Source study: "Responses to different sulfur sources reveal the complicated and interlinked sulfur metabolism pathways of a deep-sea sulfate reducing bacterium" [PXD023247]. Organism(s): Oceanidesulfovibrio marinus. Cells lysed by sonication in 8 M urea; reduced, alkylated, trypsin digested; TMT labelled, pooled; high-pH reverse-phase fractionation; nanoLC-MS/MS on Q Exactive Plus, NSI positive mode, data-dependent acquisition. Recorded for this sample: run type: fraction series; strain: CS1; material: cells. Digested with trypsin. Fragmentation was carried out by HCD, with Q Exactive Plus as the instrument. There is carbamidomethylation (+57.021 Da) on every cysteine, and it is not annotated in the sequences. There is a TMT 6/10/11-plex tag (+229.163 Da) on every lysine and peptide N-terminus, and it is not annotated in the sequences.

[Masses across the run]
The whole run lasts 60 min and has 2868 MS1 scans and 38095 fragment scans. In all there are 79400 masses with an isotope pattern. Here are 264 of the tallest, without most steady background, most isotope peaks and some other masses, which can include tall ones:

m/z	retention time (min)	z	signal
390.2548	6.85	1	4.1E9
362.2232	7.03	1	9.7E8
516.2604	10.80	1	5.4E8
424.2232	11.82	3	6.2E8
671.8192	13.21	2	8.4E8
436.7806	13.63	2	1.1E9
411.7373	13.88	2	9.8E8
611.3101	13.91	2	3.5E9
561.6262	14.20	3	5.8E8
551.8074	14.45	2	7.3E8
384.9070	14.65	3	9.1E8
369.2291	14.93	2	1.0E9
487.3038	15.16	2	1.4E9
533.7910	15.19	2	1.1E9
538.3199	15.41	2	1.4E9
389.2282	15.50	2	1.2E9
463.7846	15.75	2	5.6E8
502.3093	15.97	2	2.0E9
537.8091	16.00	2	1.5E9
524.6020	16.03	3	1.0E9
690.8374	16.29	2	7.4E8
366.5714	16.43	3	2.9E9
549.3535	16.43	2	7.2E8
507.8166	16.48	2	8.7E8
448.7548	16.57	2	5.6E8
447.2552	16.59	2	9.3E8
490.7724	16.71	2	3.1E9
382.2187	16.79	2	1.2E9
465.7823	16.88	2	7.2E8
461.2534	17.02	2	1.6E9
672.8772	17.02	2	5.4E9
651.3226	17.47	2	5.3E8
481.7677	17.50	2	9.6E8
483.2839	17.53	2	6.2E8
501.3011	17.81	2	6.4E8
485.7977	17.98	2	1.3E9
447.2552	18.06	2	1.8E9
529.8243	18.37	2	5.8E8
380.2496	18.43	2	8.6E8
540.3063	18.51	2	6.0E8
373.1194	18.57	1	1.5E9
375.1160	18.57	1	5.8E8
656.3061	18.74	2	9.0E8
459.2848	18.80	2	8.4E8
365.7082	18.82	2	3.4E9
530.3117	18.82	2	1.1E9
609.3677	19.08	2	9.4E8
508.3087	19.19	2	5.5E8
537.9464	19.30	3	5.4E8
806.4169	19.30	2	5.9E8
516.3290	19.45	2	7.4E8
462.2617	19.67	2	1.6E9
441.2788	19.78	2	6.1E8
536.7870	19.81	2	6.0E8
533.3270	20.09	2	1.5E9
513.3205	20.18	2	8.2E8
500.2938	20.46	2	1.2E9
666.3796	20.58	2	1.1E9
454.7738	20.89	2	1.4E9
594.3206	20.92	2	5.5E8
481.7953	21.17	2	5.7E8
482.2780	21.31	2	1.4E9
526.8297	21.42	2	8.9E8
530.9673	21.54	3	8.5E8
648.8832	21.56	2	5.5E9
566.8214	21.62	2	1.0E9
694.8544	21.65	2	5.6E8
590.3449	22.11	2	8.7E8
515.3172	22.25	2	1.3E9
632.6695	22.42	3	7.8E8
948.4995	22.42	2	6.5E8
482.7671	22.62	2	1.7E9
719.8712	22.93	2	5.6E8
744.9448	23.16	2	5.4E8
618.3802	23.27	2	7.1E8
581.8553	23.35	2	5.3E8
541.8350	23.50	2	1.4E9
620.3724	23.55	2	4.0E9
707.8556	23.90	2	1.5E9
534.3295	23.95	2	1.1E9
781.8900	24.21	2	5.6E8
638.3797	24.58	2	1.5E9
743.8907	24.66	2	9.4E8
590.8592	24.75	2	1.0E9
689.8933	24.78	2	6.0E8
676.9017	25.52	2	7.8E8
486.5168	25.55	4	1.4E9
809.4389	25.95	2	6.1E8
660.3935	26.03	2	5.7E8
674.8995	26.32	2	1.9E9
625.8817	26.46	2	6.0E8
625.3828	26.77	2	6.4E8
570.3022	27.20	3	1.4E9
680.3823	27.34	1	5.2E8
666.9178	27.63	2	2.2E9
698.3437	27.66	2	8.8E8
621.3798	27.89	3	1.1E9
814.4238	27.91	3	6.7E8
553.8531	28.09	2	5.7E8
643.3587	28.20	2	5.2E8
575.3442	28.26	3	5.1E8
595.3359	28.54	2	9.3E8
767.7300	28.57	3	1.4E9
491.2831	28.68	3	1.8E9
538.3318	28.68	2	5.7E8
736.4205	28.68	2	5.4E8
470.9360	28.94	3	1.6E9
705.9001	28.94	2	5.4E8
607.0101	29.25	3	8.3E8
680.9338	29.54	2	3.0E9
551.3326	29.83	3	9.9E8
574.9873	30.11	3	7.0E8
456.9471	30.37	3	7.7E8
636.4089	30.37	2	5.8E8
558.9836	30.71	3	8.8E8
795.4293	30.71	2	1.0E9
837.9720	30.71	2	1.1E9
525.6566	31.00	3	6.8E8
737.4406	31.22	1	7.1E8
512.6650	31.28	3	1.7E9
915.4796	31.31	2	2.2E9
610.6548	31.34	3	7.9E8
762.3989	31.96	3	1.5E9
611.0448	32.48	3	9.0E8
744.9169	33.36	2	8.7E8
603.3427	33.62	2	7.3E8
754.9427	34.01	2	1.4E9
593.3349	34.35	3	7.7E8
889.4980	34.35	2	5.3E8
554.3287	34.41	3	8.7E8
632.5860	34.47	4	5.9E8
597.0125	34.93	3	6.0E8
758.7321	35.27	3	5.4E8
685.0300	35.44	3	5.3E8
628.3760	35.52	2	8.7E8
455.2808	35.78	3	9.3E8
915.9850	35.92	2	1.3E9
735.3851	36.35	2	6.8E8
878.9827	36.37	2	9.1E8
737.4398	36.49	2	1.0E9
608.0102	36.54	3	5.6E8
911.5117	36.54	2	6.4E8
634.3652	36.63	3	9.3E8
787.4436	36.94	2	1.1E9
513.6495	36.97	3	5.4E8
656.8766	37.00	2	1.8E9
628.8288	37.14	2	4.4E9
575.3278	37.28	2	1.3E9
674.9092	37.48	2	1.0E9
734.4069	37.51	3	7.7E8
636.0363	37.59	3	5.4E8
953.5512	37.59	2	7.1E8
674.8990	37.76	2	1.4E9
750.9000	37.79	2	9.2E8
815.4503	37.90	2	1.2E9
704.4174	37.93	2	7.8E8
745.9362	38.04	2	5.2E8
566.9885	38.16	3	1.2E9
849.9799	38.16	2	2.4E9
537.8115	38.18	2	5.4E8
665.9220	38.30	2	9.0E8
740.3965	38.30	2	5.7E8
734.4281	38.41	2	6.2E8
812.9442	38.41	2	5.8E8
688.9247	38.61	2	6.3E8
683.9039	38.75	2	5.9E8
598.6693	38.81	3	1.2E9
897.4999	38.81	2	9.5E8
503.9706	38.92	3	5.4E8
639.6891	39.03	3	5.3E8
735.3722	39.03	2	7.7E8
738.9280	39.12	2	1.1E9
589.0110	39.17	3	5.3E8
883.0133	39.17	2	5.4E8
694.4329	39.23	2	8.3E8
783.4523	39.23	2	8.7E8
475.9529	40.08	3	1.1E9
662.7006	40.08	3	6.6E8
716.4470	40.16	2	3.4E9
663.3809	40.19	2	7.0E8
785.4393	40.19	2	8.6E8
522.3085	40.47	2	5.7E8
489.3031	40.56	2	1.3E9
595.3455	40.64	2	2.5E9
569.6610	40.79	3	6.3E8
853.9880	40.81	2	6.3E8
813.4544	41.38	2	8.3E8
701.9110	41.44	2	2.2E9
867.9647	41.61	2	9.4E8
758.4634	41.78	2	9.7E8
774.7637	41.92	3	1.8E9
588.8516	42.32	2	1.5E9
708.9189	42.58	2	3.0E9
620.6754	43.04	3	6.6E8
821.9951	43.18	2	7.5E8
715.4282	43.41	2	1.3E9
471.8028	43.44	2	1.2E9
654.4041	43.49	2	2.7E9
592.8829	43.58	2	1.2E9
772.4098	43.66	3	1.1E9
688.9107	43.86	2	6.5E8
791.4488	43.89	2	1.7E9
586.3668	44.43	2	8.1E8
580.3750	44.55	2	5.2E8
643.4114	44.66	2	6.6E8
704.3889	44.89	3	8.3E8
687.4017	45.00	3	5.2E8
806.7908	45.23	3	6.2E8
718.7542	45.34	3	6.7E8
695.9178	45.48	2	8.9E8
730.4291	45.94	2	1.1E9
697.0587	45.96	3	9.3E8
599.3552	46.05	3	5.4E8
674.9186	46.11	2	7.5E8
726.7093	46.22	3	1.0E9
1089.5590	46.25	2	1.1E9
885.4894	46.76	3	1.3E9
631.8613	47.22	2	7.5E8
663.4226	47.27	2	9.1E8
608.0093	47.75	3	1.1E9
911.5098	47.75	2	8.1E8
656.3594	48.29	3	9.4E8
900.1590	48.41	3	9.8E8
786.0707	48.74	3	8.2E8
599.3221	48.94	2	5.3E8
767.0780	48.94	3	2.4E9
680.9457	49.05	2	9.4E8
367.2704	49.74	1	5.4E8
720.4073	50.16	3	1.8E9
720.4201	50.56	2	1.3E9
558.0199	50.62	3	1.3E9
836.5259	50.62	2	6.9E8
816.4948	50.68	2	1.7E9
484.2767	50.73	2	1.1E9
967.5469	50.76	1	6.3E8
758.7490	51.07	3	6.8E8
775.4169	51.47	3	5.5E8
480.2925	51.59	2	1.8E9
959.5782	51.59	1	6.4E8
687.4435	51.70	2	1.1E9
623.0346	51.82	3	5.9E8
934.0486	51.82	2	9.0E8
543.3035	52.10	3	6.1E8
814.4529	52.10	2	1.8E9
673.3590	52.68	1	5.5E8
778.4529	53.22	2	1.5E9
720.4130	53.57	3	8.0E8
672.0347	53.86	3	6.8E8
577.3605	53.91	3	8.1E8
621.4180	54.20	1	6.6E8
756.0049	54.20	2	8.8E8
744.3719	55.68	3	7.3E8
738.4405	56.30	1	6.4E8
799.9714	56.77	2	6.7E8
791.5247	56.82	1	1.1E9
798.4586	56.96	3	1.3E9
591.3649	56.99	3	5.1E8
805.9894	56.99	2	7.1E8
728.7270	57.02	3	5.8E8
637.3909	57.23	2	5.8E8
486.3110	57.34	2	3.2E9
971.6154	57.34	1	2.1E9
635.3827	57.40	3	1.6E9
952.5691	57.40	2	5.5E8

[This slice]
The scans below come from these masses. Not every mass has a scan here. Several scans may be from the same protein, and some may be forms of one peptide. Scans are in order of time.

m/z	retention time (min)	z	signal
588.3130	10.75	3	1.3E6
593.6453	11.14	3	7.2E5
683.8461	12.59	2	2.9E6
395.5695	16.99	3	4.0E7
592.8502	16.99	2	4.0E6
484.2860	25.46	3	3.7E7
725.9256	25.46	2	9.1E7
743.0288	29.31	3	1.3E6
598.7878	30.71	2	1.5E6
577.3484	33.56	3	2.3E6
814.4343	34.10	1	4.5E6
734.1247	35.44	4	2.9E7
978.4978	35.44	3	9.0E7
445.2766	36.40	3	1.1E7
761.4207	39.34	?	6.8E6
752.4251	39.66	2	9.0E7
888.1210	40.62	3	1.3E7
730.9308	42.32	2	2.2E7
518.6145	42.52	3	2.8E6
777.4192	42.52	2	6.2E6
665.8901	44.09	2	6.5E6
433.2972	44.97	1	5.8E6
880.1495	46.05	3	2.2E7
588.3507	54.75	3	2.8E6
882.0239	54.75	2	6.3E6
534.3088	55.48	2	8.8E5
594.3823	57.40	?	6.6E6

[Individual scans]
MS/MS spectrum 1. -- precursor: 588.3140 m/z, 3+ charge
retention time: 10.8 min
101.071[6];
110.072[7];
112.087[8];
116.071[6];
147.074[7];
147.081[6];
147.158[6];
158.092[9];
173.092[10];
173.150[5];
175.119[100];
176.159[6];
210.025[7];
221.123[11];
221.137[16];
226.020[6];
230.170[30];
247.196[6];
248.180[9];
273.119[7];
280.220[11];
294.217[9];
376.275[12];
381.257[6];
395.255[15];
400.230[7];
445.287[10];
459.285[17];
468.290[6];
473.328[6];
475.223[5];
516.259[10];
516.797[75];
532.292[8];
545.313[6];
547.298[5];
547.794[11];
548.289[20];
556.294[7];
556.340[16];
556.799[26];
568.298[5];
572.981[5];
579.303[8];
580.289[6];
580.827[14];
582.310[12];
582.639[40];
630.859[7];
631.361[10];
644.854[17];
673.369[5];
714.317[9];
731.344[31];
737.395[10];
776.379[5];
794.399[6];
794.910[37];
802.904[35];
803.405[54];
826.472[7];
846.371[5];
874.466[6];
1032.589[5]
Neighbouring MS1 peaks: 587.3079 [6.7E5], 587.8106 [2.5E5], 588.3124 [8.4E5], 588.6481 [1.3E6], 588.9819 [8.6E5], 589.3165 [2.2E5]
First choice: KW(ox)QDQQGQDR [0.90]
Peak labels:
- 101.071: Imm-Q
- 112.087: Imm-R-NH3
- 158.092: y1-NH3
- 175.119: y1
- 230.170: cleaved tag
- 273.119: y2-NH3
- 294.217: b1^2
- 395.255: b2^2
- 459.285: b3^2
- 475.223: y4
- 516.797: b4^2
- 580.827: b5^2
- 582.310: prec-H2O^3
- 582.639: prec-NH3^3
- 644.854: b6^2
- 673.369: b7^2
- 714.317: y6-NH3
- 731.344: y6
- 737.395: b8^2
- 794.910: b9^2
- 846.371: y7
- 1032.589: b4

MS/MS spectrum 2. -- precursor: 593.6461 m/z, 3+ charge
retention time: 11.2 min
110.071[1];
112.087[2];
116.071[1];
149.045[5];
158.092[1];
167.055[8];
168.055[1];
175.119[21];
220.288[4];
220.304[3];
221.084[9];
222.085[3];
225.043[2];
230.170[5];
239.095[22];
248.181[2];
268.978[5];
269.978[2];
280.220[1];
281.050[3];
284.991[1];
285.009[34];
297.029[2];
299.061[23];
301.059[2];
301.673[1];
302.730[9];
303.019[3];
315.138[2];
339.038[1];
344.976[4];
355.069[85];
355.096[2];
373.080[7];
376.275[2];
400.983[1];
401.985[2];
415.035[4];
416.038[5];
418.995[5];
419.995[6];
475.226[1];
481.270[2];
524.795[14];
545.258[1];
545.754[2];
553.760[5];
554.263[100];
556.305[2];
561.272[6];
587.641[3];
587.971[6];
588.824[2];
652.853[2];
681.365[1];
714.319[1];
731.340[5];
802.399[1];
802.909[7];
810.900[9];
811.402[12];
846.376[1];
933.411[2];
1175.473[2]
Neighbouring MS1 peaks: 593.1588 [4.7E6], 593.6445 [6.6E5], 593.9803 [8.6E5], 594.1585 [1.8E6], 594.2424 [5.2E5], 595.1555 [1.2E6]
First choice: KW(diox)QDQQGQDR [0.40]
Peak labels:
- 112.087: Imm-R-NH3
- 158.092: y1-NH3
- 175.119: y1
- 230.170: cleaved tag
- 475.226: y4
- 524.795: b4^2
- 587.641: prec-H2O^3
- 587.971: prec-NH3^3
- 588.824: b5^2
- 652.853: b6^2
- 681.365: b7^2
- 714.319: y6-NH3
- 731.340: y6
- 802.909: b9^2
- 846.376: y7
- 1175.473: y9-NH3

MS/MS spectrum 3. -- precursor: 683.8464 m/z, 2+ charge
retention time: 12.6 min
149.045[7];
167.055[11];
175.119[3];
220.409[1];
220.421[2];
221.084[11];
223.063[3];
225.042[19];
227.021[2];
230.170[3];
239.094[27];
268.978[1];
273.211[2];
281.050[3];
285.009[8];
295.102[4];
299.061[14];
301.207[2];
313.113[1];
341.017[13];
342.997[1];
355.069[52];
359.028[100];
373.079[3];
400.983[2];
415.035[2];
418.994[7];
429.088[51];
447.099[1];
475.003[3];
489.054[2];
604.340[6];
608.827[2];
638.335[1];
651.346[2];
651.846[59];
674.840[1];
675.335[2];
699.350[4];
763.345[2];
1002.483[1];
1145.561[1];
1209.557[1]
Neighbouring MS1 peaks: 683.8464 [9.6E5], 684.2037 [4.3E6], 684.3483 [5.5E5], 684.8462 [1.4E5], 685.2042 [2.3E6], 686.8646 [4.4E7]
First choice: AM(ox)AEDLQSTR [0.90]
Peak labels:
- 175.119: y1
- 230.170: cleaved tag
- 273.211: a1
- 301.207: b1
- 604.340: y5
- 651.846: prec-CH4SO^2
- 674.840: prec-H2O^2
- 675.335: prec-NH3^2
- 699.350: b5-CH4SO
- 763.345: b5
- 1002.483: y9-CH4SO

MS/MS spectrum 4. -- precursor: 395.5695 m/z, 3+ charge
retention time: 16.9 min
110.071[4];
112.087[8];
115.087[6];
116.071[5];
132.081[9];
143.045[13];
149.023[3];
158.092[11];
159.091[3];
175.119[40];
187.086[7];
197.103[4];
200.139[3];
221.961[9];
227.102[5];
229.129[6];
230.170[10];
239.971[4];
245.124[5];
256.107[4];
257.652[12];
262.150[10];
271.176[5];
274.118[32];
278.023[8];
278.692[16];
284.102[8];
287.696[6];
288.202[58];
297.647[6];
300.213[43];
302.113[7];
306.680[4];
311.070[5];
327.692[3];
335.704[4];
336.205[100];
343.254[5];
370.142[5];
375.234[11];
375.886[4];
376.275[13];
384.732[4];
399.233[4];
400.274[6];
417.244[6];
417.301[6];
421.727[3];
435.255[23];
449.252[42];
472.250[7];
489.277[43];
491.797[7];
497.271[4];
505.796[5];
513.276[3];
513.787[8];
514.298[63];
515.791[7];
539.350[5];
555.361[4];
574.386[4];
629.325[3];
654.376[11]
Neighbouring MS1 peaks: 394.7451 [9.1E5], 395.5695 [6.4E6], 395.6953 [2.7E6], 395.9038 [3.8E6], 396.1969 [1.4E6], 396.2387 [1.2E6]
First choice: LGRDPELR [0.99]
Peak labels:
- 112.087: Imm-R-NH3
- 158.092: y1-NH3
- 175.119: y1
- 227.102: int. PE
- 230.170: cleaved tag
- 257.652: y4^2
- 271.176: y2-NH3
- 278.692: b3^2
- 288.202: y2
- 327.692: b4-NH3^2
- 336.205: b4^2
- 343.254: b1
- 384.732: b5^2
- 399.233: y3-H2O
- 400.274: b2
- 417.244: y3
- 421.727: y7^2
- 449.252: b6^2
- 497.271: y4-NH3
- 505.796: b7^2
- 514.298: y4
- 539.350: b3-NH3
- 629.325: y5
- 654.376: b4-NH3

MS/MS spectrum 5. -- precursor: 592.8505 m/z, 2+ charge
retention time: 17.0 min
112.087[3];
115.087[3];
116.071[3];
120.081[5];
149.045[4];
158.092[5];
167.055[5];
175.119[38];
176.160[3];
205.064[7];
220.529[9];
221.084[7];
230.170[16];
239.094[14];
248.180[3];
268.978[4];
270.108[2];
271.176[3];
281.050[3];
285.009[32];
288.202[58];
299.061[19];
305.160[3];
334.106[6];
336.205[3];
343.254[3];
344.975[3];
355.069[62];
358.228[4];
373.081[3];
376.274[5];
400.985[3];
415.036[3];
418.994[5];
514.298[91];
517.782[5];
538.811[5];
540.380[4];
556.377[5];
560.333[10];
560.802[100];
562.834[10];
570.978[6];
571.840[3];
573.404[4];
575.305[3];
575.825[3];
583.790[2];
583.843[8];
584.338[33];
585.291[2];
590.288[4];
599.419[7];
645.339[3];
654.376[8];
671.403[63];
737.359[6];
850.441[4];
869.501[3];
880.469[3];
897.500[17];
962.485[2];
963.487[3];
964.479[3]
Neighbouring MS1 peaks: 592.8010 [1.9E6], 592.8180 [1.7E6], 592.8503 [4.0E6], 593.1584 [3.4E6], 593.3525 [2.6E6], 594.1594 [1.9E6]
Same neutral mass as scan 4, at another charge and at about the same time. The peaks in common include scan 4's b1, b4^2, y1, y2 and y4.
First choice: LGRDPELR [0.95]
Peak labels:
- 112.087: Imm-R-NH3
- 158.092: y1-NH3
- 175.119: y1
- 230.170: cleaved tag
- 271.176: y2-NH3
- 288.202: y2
- 336.205: b4^2
- 343.254: b1
- 514.298: y4
- 556.377: b3
- 583.843: prec-H2O^2
- 584.338: prec-NH3^2
- 654.376: b4-NH3
- 671.403: b4
- 869.501: a6
- 880.469: b6-NH3
- 897.500: b6

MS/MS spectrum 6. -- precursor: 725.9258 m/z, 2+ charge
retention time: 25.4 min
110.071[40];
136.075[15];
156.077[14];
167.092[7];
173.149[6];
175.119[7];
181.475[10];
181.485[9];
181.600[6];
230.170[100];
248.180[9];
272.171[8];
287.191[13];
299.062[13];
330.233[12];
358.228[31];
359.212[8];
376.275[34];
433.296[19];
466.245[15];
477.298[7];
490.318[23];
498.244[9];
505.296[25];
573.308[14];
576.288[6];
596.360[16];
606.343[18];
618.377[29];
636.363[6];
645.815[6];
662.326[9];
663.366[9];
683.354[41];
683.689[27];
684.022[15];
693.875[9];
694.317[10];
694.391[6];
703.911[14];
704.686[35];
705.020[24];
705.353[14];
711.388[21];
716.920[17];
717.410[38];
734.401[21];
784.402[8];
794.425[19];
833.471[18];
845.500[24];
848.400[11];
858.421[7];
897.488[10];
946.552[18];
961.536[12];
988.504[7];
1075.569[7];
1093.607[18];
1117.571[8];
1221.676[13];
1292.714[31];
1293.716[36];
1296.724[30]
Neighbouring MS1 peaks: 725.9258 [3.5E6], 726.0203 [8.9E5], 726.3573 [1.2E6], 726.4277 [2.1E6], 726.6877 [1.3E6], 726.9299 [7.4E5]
First choice: GAFTGAVQNK [0.99]
Peak labels:
- 230.170: cleaved tag
- 287.191: b1
- 330.233: a2
- 358.228: b2
- 376.275: y1
- 477.298: a3
- 490.318: y2
- 505.296: b3
- 606.343: b4
- 618.377: y3
- 663.366: b5
- 716.920: prec-H2O^2
- 717.410: prec-NH3^2
- 734.401: b6
- 833.471: b7
- 845.500: y6
- 946.552: y7
- 961.536: b8
- 1075.569: b9

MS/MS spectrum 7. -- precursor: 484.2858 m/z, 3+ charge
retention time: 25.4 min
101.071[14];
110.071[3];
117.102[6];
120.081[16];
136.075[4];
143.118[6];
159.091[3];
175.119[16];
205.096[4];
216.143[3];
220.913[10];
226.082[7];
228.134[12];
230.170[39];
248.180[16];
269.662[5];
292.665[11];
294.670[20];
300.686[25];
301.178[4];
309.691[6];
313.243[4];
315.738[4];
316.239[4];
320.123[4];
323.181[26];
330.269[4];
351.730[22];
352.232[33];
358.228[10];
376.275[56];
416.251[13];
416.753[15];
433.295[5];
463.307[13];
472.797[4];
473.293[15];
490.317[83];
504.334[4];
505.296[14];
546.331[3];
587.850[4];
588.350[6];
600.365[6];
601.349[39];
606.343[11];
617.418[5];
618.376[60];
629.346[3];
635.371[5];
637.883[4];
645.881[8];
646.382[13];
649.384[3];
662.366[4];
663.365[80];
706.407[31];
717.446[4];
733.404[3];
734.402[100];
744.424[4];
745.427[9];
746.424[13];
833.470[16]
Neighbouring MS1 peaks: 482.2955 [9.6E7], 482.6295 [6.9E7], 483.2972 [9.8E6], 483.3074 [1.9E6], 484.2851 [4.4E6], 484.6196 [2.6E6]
The same neutral mass as scan 6, at another charge and at about the same time. The peaks in common include that scan's b3, b4, b5, b6, b7, y1, y2 and y3.
First choice: GAFTGAVQNK [0.99]
Peak labels:
- 101.071: Imm-Q
- 120.081: Imm-F
- 228.134: int. VQ
- 230.170: cleaved tag
- 301.178: y3-NH3^2
- 309.691: y3^2
- 358.228: b2
- 376.275: y1
- 473.293: y2-NH3
- 490.317: y2
- 505.296: b3
- 600.365: y3-H2O
- 601.349: y3-NH3
- 606.343: b4
- 618.376: y3
- 635.371: a5
- 663.365: b5
- 706.407: a6
- 717.446: y4
- 734.402: b6
- 833.470: b7

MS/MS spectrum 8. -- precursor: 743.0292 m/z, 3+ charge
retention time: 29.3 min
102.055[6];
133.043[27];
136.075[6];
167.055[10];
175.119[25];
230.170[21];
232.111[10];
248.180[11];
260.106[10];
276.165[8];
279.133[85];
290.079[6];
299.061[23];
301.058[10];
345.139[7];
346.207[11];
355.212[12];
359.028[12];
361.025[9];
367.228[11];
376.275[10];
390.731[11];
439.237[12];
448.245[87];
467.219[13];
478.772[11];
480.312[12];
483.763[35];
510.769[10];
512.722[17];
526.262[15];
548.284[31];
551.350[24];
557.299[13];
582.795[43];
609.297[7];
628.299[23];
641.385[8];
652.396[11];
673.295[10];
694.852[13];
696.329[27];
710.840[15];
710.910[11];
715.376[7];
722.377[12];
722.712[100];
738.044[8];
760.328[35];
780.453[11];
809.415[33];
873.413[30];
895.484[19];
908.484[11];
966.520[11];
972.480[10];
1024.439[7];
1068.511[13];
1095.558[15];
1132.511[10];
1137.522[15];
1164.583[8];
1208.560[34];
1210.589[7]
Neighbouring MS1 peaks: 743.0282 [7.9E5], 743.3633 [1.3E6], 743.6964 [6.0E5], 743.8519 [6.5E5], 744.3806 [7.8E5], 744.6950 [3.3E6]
First choice: HLATGADAECVLSM(ox)SYTR [0.99]
Peak labels:
- 102.055: Imm-E
- 133.043: Imm-C(cam)
- 136.075: Imm-Y
- 175.119: y1
- 230.170: cleaved tag
- 232.111: int. CV-CO
- 260.106: int. CV
- 276.165: y2
- 290.079: int. EC
- 345.139: int. TGAD
- 346.207: b5-H2O^2
- 355.212: b5^2
- 367.228: b1
- 390.731: b6^2
- 448.245: b7^2
- 480.312: b2
- 483.763: b8^2
- 526.262: y4
- 548.284: b9^2
- 551.350: b3
- 609.297: y5-CH4SO
- 628.299: b10^2
- 652.396: b4
- 673.295: y5
- 696.329: y6-CH4SO
- 760.328: y6
- 780.453: b6
- 809.415: y7-CH4SO
- 873.413: y7
- 895.484: b7
- 908.484: y8-CH4SO
- 966.520: b8
- 972.480: y8
- 1068.511: y9-CH4SO
- 1095.558: b9
- 1132.511: y9

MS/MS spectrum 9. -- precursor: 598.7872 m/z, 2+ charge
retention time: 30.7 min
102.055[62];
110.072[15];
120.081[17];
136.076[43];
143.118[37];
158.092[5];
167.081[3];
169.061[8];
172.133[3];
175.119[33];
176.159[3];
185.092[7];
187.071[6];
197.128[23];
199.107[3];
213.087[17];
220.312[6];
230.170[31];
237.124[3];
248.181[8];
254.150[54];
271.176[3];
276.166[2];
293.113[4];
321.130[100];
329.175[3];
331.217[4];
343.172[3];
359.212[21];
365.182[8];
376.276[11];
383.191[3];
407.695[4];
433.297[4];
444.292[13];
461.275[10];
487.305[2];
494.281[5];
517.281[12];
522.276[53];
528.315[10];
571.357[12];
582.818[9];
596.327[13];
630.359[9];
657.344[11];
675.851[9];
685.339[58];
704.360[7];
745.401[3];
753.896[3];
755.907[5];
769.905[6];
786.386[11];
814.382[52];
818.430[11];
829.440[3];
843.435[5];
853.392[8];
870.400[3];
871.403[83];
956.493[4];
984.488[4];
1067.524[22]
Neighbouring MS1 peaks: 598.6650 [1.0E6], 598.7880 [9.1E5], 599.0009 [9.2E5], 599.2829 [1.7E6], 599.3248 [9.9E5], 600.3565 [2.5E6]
First choice: not identified

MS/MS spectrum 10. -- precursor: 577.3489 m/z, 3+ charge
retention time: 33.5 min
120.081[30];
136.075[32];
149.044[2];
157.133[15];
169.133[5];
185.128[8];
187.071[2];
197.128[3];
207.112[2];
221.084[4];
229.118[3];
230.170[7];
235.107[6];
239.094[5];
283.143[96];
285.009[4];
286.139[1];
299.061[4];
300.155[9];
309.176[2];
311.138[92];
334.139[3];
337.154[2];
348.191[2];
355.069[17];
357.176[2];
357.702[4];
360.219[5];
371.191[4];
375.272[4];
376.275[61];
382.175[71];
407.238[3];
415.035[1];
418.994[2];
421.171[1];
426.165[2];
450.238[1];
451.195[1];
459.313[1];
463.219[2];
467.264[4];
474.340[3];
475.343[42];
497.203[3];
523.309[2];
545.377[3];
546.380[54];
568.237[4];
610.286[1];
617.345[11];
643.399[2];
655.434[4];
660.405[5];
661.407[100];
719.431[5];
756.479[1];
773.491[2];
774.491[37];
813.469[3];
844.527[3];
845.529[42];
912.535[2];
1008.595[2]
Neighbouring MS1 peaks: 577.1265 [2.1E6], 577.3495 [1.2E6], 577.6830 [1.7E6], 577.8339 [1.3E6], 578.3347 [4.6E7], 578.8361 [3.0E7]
First choice: TTGQPVVVPVM(ox)K [0.65]
Peak labels:
- 230.170: cleaved tag
- 360.219: y4^2
- 376.275: y1
- 459.313: y2-CH4SO
- 523.309: y2
- 617.345: b4
- 655.434: y4-CH4SO
- 719.431: y4
- 813.469: b6
- 912.535: b7

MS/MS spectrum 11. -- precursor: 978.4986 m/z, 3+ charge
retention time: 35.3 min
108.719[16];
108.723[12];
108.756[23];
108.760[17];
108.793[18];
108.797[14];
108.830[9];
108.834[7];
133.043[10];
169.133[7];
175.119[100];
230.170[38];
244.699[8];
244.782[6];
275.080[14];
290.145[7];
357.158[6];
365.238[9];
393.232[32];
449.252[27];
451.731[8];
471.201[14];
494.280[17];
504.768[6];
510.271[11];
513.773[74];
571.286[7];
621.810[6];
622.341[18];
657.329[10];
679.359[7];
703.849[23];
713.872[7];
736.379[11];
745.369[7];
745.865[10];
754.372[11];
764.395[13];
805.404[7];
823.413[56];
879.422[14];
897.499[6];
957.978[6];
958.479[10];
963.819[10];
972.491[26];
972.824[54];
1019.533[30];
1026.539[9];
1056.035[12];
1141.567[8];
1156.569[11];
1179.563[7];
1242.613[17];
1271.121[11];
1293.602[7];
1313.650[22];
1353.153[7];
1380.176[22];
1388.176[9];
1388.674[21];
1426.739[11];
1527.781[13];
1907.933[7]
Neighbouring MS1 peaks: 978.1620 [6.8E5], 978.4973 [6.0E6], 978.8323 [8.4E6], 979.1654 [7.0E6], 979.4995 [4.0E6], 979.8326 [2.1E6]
First choice: YTQGGSPVCNLTLATDESYKDR [0.99]
Peak labels:
- 133.043: Imm-C(cam)
- 175.119: y1
- 230.170: cleaved tag
- 275.080: int. CN
- 290.145: y2
- 357.158: int. PVC
- 365.238: a1
- 393.232: b1
- 449.252: y5^2
- 471.201: int. PVCN
- 494.280: b2
- 504.768: y6-H2O^2
- 513.773: y6^2
- 571.286: y7^2
- 621.810: y8^2
- 622.341: b3
- 657.329: y9^2
- 679.359: b4
- 713.872: y10^2
- 736.379: b5
- 764.395: y11^2
- 805.404: b6-H2O
- 823.413: b6
- 897.499: y5
- 957.978: y14^2
- 958.479: y14^2 iso1
- 972.491: prec-H2O^3
- 972.824: prec-NH3^3
- 1019.533: b8
- 1026.539: y6
- 1056.035: y16^2
- 1141.567: y7
- 1156.569: y19^2
- 1179.563: b9
- 1242.613: y8
- 1271.121: y21^2
- 1293.602: b10
- 1313.650: y9
- 1380.176: b21^2
- 1388.674: b11-H2O
- 1426.739: y10
- 1527.781: y11
- 1907.933: b16

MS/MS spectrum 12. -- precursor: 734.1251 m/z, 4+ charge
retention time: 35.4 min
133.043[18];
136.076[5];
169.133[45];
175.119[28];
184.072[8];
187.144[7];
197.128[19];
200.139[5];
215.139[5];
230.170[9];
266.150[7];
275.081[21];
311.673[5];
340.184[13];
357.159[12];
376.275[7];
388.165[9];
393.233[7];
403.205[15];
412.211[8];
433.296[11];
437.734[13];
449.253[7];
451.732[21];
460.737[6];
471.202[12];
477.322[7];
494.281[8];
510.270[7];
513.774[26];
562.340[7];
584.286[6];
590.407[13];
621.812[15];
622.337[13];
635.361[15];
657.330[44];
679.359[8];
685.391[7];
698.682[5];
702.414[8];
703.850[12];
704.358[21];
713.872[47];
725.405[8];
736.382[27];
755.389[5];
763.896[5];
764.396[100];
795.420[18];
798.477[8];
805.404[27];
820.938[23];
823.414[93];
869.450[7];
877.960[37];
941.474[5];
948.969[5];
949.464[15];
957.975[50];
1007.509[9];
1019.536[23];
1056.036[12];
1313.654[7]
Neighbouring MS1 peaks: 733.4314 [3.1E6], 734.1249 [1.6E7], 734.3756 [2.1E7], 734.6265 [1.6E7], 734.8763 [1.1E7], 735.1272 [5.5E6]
The same neutral mass as scan 11, at another charge and at about the same time. Recurring here: that scan's y6^2, y8^2, y9, y9^2, y10^2, y11^2, y14^2 and y16^2.
First choice: YTQGGSPVCNLTLATDESYKDR [0.99]
Peak labels:
- 133.043: Imm-C(cam)
- 136.076: Imm-Y
- 169.133: int. PV-CO
- 175.119: y1
- 187.144: int. LT-CO
- 197.128: int. PV
- 215.139: int. LT
- 230.170: cleaved tag
- 275.081: int. CN
- 357.159: int. PVC
- 388.165: int. CNL
- 393.233: b1
- 449.253: y5^2
- 471.202: int. PVCN
- 494.281: b2
- 513.774: y6^2
- 584.286: int. PVCNL
- 621.812: y8^2
- 622.337: b3
- 657.330: y9^2
- 679.359: b4
- 704.358: y16^3
- 713.872: y10^2
- 736.382: b5
- 755.389: y11-H2O^2
- 764.396: y11^2
- 795.420: a6
- 805.404: b6-H2O
- 820.938: y12^2
- 823.414: b6
- 869.450: y13-NH3^2
- 877.960: y13^2
- 948.969: y14-H2O^2
- 949.464: y14-NH3^2
- 957.975: y14^2
- 1007.509: y15^2
- 1019.536: b8
- 1056.036: y16^2
- 1313.654: y9

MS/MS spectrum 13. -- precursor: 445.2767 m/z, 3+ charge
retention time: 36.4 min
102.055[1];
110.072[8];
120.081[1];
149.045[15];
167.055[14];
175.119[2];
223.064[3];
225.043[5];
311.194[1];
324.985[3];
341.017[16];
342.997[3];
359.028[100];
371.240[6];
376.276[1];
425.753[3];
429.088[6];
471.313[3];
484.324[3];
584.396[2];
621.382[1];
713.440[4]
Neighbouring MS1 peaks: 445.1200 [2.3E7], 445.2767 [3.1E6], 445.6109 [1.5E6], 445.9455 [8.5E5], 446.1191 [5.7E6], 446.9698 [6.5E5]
First choice: LGALEHLPVR [0.99]
Peak labels:
- 102.055: Imm-E
- 110.072: Imm-H
- 175.119: y1
- 311.194: y5^2
- 371.240: y3
- 425.753: b6^2
- 471.313: b3
- 484.324: y4
- 584.396: b4
- 621.382: y5
- 713.440: b5

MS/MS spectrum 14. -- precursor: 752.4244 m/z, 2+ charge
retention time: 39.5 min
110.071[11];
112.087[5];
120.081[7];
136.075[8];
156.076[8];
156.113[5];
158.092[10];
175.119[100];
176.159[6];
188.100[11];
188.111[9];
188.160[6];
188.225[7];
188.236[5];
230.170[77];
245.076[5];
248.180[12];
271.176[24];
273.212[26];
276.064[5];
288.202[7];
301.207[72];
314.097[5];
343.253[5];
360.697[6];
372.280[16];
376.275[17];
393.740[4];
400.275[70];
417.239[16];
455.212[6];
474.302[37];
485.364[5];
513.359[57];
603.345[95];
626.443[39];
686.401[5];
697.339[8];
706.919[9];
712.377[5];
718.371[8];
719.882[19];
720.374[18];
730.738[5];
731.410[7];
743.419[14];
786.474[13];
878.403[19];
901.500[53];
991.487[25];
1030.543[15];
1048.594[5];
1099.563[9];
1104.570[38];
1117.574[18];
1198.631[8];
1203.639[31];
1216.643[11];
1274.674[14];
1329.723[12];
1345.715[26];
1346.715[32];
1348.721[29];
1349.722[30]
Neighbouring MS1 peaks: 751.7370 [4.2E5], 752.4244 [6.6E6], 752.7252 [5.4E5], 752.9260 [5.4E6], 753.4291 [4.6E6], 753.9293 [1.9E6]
First choice: AVLLCDESVIR [0.99]
Peak labels:
- 112.087: Imm-R-NH3
- 158.092: y1-NH3
- 175.119: y1
- 230.170: cleaved tag
- 245.076: int. DE
- 271.176: y2-NH3
- 273.212: a1
- 276.064: int. CD
- 288.202: y2
- 301.207: b1
- 372.280: a2
- 400.275: b2
- 474.302: y4
- 485.364: a3
- 513.359: b3
- 603.345: y5
- 626.443: b4
- 718.371: y6
- 743.419: prec-H2O^2
- 786.474: b5
- 878.403: y7
- 901.500: b6
- 991.487: y8
- 1030.543: b7
- 1099.563: b8-H2O
- 1104.570: y9
- 1117.574: b8
- 1198.631: b9-H2O
- 1203.639: y10
- 1216.643: b9
- 1329.723: b10

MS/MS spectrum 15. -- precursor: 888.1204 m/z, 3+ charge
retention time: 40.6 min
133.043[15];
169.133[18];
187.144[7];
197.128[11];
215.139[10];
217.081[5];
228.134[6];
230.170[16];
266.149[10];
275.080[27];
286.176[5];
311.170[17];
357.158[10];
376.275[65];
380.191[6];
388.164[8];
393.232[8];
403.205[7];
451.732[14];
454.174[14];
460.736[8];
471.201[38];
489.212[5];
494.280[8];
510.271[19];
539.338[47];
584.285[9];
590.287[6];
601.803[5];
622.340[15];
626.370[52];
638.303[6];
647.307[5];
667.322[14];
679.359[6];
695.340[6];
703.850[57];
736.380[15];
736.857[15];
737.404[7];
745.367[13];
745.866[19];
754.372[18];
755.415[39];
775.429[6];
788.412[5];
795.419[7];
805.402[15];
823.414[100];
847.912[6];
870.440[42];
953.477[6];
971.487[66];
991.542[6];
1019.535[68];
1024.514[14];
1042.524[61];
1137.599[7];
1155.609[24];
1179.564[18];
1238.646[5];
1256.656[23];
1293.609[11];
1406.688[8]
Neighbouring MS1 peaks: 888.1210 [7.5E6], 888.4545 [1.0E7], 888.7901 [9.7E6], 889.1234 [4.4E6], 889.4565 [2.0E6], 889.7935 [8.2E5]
Relative to scan 12, this peptide measures about 271.13 Da lighter. Recurring here: that scan's b1, b2, b3, b4, b5, b6 and b8. Moved by the same mass: scan 12's y9 to 1042.524 (y7 here).
First choice: YTQGGSPVCNLTLATDESYK [0.99]
Peak labels:
- 133.043: Imm-C(cam)
- 169.133: int. PV-CO
- 187.144: int. LT-CO
- 197.128: int. PV
- 215.139: int. LT
- 217.081: int. TD
- 228.134: int. NL
- 230.170: cleaved tag
- 275.080: int. CN
- 286.176: int. TLA
- 357.158: int. PVC
- 376.275: y1
- 388.164: int. CNL
- 393.232: b1
- 471.201: int. PVCN
- 489.212: int. CNLT
- 494.280: b2
- 539.338: y2
- 584.285: int. PVCNL
- 622.340: b3
- 626.370: y3
- 679.359: b4
- 736.380: b5
- 737.404: y4-H2O
- 755.415: y4
- 795.419: a6
- 805.402: b6-H2O
- 823.414: b6
- 870.440: y5
- 953.477: y6-H2O
- 971.487: y6
- 991.542: a8
- 1019.535: b8
- 1024.514: y7-H2O
- 1042.524: y7
- 1137.599: y8-H2O
- 1155.609: y8
- 1179.564: b9
- 1238.646: y9-H2O
- 1256.656: y9
- 1293.609: b10
- 1406.688: b11

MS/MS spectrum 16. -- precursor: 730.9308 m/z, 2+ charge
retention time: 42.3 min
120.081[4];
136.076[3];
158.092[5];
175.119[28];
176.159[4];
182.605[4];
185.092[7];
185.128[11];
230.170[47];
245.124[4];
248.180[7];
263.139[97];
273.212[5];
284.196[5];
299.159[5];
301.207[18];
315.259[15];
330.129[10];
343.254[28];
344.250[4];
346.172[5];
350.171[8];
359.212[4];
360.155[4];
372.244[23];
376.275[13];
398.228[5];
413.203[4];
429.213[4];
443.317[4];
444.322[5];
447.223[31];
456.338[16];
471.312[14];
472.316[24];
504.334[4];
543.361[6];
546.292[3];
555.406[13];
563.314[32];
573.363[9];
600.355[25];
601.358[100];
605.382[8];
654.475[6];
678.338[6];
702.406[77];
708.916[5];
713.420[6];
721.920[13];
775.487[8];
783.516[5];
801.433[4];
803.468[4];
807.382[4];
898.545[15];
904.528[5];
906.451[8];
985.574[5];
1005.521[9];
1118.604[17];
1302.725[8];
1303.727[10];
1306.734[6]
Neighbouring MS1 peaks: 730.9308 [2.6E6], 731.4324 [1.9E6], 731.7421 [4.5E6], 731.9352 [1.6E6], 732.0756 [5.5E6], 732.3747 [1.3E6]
First choice: ILVVEDSITSR [0.99]
Peak labels:
- 158.092: y1-NH3
- 175.119: y1
- 230.170: cleaved tag
- 245.124: y2-NH3
- 315.259: a1
- 343.254: b1
- 346.172: y3-NH3
- 456.338: b2
- 546.292: y5-NH3
- 555.406: b3
- 563.314: y5
- 654.475: b4
- 678.338: y6
- 721.920: prec-H2O^2
- 783.516: b5
- 807.382: y7
- 898.545: b6
- 906.451: y8
- 985.574: b7
- 1005.521: y9
- 1118.604: y10

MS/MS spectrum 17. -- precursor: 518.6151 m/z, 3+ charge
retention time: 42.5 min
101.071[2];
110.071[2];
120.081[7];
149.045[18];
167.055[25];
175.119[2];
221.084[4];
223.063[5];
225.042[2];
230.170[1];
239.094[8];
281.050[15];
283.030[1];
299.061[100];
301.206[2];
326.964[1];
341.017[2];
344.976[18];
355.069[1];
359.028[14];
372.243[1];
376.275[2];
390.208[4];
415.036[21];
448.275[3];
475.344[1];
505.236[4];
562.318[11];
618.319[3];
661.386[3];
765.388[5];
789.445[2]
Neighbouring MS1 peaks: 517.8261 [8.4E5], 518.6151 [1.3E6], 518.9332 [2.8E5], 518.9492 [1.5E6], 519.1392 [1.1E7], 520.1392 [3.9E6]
First choice: AFNVQFLDSQR [0.99]
Peak labels:
- 101.071: Imm-Q
- 120.081: Imm-F
- 175.119: y1
- 230.170: cleaved tag
- 301.206: b1
- 390.208: y3
- 448.275: b2
- 505.236: y4
- 562.318: b3
- 618.319: y5
- 661.386: b4
- 765.388: y6
- 789.445: b5

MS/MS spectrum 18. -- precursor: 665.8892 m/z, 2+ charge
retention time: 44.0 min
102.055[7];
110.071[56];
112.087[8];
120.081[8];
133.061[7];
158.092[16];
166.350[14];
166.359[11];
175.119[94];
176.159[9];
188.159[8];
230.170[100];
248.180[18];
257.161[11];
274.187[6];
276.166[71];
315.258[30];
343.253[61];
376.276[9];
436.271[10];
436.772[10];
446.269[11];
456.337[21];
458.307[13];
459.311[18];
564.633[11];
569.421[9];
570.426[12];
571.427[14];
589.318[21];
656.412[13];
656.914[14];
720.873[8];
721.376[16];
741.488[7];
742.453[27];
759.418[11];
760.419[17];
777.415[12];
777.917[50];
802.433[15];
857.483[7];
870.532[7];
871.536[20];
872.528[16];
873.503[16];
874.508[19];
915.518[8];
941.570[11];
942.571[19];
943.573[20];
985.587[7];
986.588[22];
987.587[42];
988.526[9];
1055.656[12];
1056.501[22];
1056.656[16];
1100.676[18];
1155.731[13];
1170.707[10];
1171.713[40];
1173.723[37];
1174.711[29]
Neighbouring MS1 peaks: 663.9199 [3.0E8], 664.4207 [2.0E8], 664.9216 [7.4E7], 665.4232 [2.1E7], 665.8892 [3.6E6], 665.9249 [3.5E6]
First choice: LMDGGVIALGR [0.99]
Peak labels:
- 112.087: Imm-R-NH3
- 158.092: y1-NH3
- 175.119: y1
- 230.170: cleaved tag
- 315.258: a1
- 343.253: b1
- 589.318: b3
- 742.453: y8
- 802.433: b6
- 857.483: y9
- 915.518: b7
- 988.526: y10

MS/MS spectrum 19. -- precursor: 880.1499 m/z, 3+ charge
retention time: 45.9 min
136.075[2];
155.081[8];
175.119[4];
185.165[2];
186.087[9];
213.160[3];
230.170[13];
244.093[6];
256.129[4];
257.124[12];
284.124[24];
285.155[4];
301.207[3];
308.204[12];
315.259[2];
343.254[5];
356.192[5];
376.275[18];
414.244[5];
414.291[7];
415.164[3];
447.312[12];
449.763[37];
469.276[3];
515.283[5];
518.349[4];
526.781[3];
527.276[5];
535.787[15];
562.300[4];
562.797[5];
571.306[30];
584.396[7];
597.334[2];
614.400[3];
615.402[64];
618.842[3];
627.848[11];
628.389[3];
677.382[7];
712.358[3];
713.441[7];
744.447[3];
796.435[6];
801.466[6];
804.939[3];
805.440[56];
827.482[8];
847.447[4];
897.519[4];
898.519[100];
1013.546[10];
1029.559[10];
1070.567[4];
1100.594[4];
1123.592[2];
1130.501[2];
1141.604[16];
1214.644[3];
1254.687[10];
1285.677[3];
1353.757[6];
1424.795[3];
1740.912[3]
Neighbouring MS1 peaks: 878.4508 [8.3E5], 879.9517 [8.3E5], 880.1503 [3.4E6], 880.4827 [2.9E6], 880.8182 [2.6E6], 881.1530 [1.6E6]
First choice: not identified

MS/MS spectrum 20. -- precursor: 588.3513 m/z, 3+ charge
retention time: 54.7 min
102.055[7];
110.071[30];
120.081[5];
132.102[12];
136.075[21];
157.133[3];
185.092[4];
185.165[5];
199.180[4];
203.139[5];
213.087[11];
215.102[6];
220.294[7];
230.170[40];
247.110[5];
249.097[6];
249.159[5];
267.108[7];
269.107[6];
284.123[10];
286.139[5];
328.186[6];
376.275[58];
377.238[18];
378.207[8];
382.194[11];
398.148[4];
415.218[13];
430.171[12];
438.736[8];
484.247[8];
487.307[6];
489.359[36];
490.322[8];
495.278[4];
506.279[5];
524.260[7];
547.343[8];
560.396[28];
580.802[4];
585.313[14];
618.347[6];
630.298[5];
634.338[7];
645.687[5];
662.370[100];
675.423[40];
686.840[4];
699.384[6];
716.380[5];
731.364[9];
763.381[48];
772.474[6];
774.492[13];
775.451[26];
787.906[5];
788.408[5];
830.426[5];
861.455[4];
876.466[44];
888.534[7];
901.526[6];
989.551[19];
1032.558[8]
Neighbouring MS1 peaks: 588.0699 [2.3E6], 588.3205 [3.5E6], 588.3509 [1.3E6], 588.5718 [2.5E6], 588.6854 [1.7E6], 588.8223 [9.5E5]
First choice: FEQELLVDALK [0.99]
Peak labels:
- 102.055: Imm-E
- 120.081: Imm-F
- 230.170: cleaved tag
- 286.139: int. VDA
- 328.186: int. LVD
- 376.275: y1
- 377.238: b1
- 489.359: y2
- 506.279: b2
- 560.396: y3
- 634.338: b3
- 675.423: y4
- 763.381: b4
- 774.492: y5
- 876.466: b5
- 989.551: b6
Further peaks fit a co-eluting peptide: FLGDIIYEHMEKPDAI/4 at m/z 588.07, with y1 132.102, y2 203.139, y4 415.218, b2 490.322, b3 547.343, b4 662.370, y5 772.474, b5 775.451, b6 888.534, y7 1032.558

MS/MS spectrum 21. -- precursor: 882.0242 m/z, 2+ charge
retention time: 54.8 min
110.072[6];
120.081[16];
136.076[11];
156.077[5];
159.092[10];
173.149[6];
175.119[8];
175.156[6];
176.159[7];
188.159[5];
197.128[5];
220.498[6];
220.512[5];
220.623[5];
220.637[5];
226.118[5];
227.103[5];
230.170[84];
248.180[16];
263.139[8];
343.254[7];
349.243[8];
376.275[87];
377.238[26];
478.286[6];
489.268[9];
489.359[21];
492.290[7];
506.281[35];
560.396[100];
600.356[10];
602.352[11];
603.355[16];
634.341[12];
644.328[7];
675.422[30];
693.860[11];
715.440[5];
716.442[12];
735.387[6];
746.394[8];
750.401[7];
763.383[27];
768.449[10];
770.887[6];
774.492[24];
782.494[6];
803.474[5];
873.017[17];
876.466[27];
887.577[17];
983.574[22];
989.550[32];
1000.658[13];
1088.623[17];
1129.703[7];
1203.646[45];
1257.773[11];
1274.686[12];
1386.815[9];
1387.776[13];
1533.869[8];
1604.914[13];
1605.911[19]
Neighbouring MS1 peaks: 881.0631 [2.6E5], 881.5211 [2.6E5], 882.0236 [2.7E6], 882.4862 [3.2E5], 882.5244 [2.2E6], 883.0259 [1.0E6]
The same neutral mass as scan 20, in a different charge state and at about the same time. The peaks in common include scan 20's b4, b5, b6, y1, y2, y3, y4 and y5.
First choice: FEQELLVDALK [0.99]
Peak labels:
- 120.081: Imm-F
- 230.170: cleaved tag
- 349.243: a1
- 376.275: y1
- 377.238: b1
- 478.286: a2
- 489.359: y2
- 506.281: b2
- 560.396: y3
- 634.341: b3
- 675.422: y4
- 735.387: a4
- 763.383: b4
- 774.492: y5
- 873.017: prec-H2O^2
- 876.466: b5
- 887.577: y6
- 989.550: b6
- 1000.658: y7
- 1088.623: b7
- 1129.703: y8
- 1203.646: b8
- 1257.773: y9
- 1274.686: b9
- 1386.815: y10
- 1387.776: b10

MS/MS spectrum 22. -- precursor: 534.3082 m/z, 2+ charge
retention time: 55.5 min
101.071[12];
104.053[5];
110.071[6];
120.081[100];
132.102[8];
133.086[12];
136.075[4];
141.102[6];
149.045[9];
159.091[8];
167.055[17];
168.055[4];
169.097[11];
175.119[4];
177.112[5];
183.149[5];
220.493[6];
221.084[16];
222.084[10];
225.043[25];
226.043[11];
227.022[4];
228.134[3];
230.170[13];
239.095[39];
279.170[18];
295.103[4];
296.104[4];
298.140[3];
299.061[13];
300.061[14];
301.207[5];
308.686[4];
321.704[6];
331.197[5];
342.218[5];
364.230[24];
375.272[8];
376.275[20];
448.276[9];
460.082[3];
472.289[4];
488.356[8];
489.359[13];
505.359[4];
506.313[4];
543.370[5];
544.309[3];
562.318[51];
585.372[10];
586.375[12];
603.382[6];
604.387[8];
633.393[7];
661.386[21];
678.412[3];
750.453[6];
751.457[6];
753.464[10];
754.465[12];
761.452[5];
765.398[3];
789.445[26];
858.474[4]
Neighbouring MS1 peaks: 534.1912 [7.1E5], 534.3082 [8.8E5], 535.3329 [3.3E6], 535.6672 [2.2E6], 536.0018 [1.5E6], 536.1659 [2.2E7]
Against scan 17, the neutral mass is about 486.22 Da lighter. The peaks in common include that scan's b1, b2, b3, b4 and b5. Shifted by that mass: scan 17's y5 to 132.102 (y1 here), y6 to 279.170 (y2 here).
First choice: AFNVQFL [0.98]
Peak labels:
- 101.071: Imm-Q
- 120.081: Imm-F
- 132.102: y1
- 230.170: cleaved tag
- 279.170: y2
- 301.207: b1
- 448.276: b2
- 544.309: b3-H2O
- 562.318: b3
- 633.393: a4
- 661.386: b4
- 761.452: a5
- 789.445: b5

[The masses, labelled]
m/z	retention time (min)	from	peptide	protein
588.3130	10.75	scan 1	KW(ox)QDQQGQDR	Single-stranded DNA-binding protein (A0A6P1ZJ08)
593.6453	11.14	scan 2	KW(diox)QDQQGQDR (only a guess)	Single-stranded DNA-binding protein (A0A6P1ZJ08), if the peptide is right
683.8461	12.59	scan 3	AM(ox)AEDLQSTR	histidine kinase (A0ABX6NH97)
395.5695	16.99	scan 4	LGRDPELR	Single-stranded DNA-binding protein (A0A6P1ZJ08)
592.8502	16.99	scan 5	LGRDPELR	Single-stranded DNA-binding protein (A0A6P1ZJ08)
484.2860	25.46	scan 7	GAFTGAVQNK	GAF domain-containing protein (A0A6P1ZES4)
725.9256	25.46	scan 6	GAFTGAVQNK	GAF domain-containing protein (A0A6P1ZES4)
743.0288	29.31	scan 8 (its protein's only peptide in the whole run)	HLATGADAECVLSM(ox)SYTR	Methyltransferase (A0A6P1ZED9) (rests on one peptide)
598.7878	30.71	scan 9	unknown	-
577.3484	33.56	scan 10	TTGQPVVVPVM(ox)K (uncertain)	GAF domain-containing protein (A0A6P1ZES4), if the peptide is right
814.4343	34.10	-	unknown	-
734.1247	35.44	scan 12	YTQGGSPVCNLTLATDESYKDR	Single-stranded DNA-binding protein (A0A6P1ZJ08)
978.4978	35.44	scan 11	YTQGGSPVCNLTLATDESYKDR	Single-stranded DNA-binding protein (A0A6P1ZJ08)
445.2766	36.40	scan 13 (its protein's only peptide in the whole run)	LGALEHLPVR	ArsR family transcriptional regulator (A0A6P1ZJZ1) (rests on one peptide)
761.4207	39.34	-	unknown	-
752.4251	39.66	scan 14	AVLLCDESVIR	GAF domain-containing protein (A0A6P1ZES4)
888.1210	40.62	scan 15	YTQGGSPVCNLTLATDESYK	Single-stranded DNA-binding protein (A0A6P1ZJ08)
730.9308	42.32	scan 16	ILVVEDSITSR	histidine kinase (A0ABX6NH97)
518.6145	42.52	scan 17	AFNVQFLDSQR	Single-stranded DNA-binding protein (A0A6P1ZJ08)
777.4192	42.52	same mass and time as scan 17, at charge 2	AFNVQFLDSQR	Single-stranded DNA-binding protein (A0A6P1ZJ08)
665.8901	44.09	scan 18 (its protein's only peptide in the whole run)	LMDGGVIALGR	Glycosyltransferase (A0ABX6NJA4) (rests on one peptide)
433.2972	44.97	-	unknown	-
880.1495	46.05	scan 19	unknown	-
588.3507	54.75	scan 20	FEQELLVDALK	GAF domain-containing protein (A0A6P1ZES4)
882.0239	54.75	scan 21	FEQELLVDALK	GAF domain-containing protein (A0A6P1ZES4)
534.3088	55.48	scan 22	AFNVQFL	Single-stranded DNA-binding protein (A0A6P1ZJ08)
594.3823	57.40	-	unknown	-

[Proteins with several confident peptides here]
- Scans 1, 4, 5, 11, 12, 15, 17 and 22: 6 peptides of Single-stranded DNA-binding protein (DQK91_13305, A0A6P1ZJ08). These scans cover residues 14-43, 86-95 and 102-112 of its 173 residues. Scan 2 may belong here too.
- Scans 3 and 16: 2 peptides of histidine kinase (E8L03_09110, A0ABX6NH97). These scans cover residues 227-236 and 715-725 of its 831 residues.
- Scans 6, 7, 14, 20 and 21: 3 peptides of GAF domain-containing protein (DQK91_13385, A0A6P1ZES4). These scans cover residues 283-292, 435-445 and 474-484 of its 526 residues. Scan 10 may belong here too.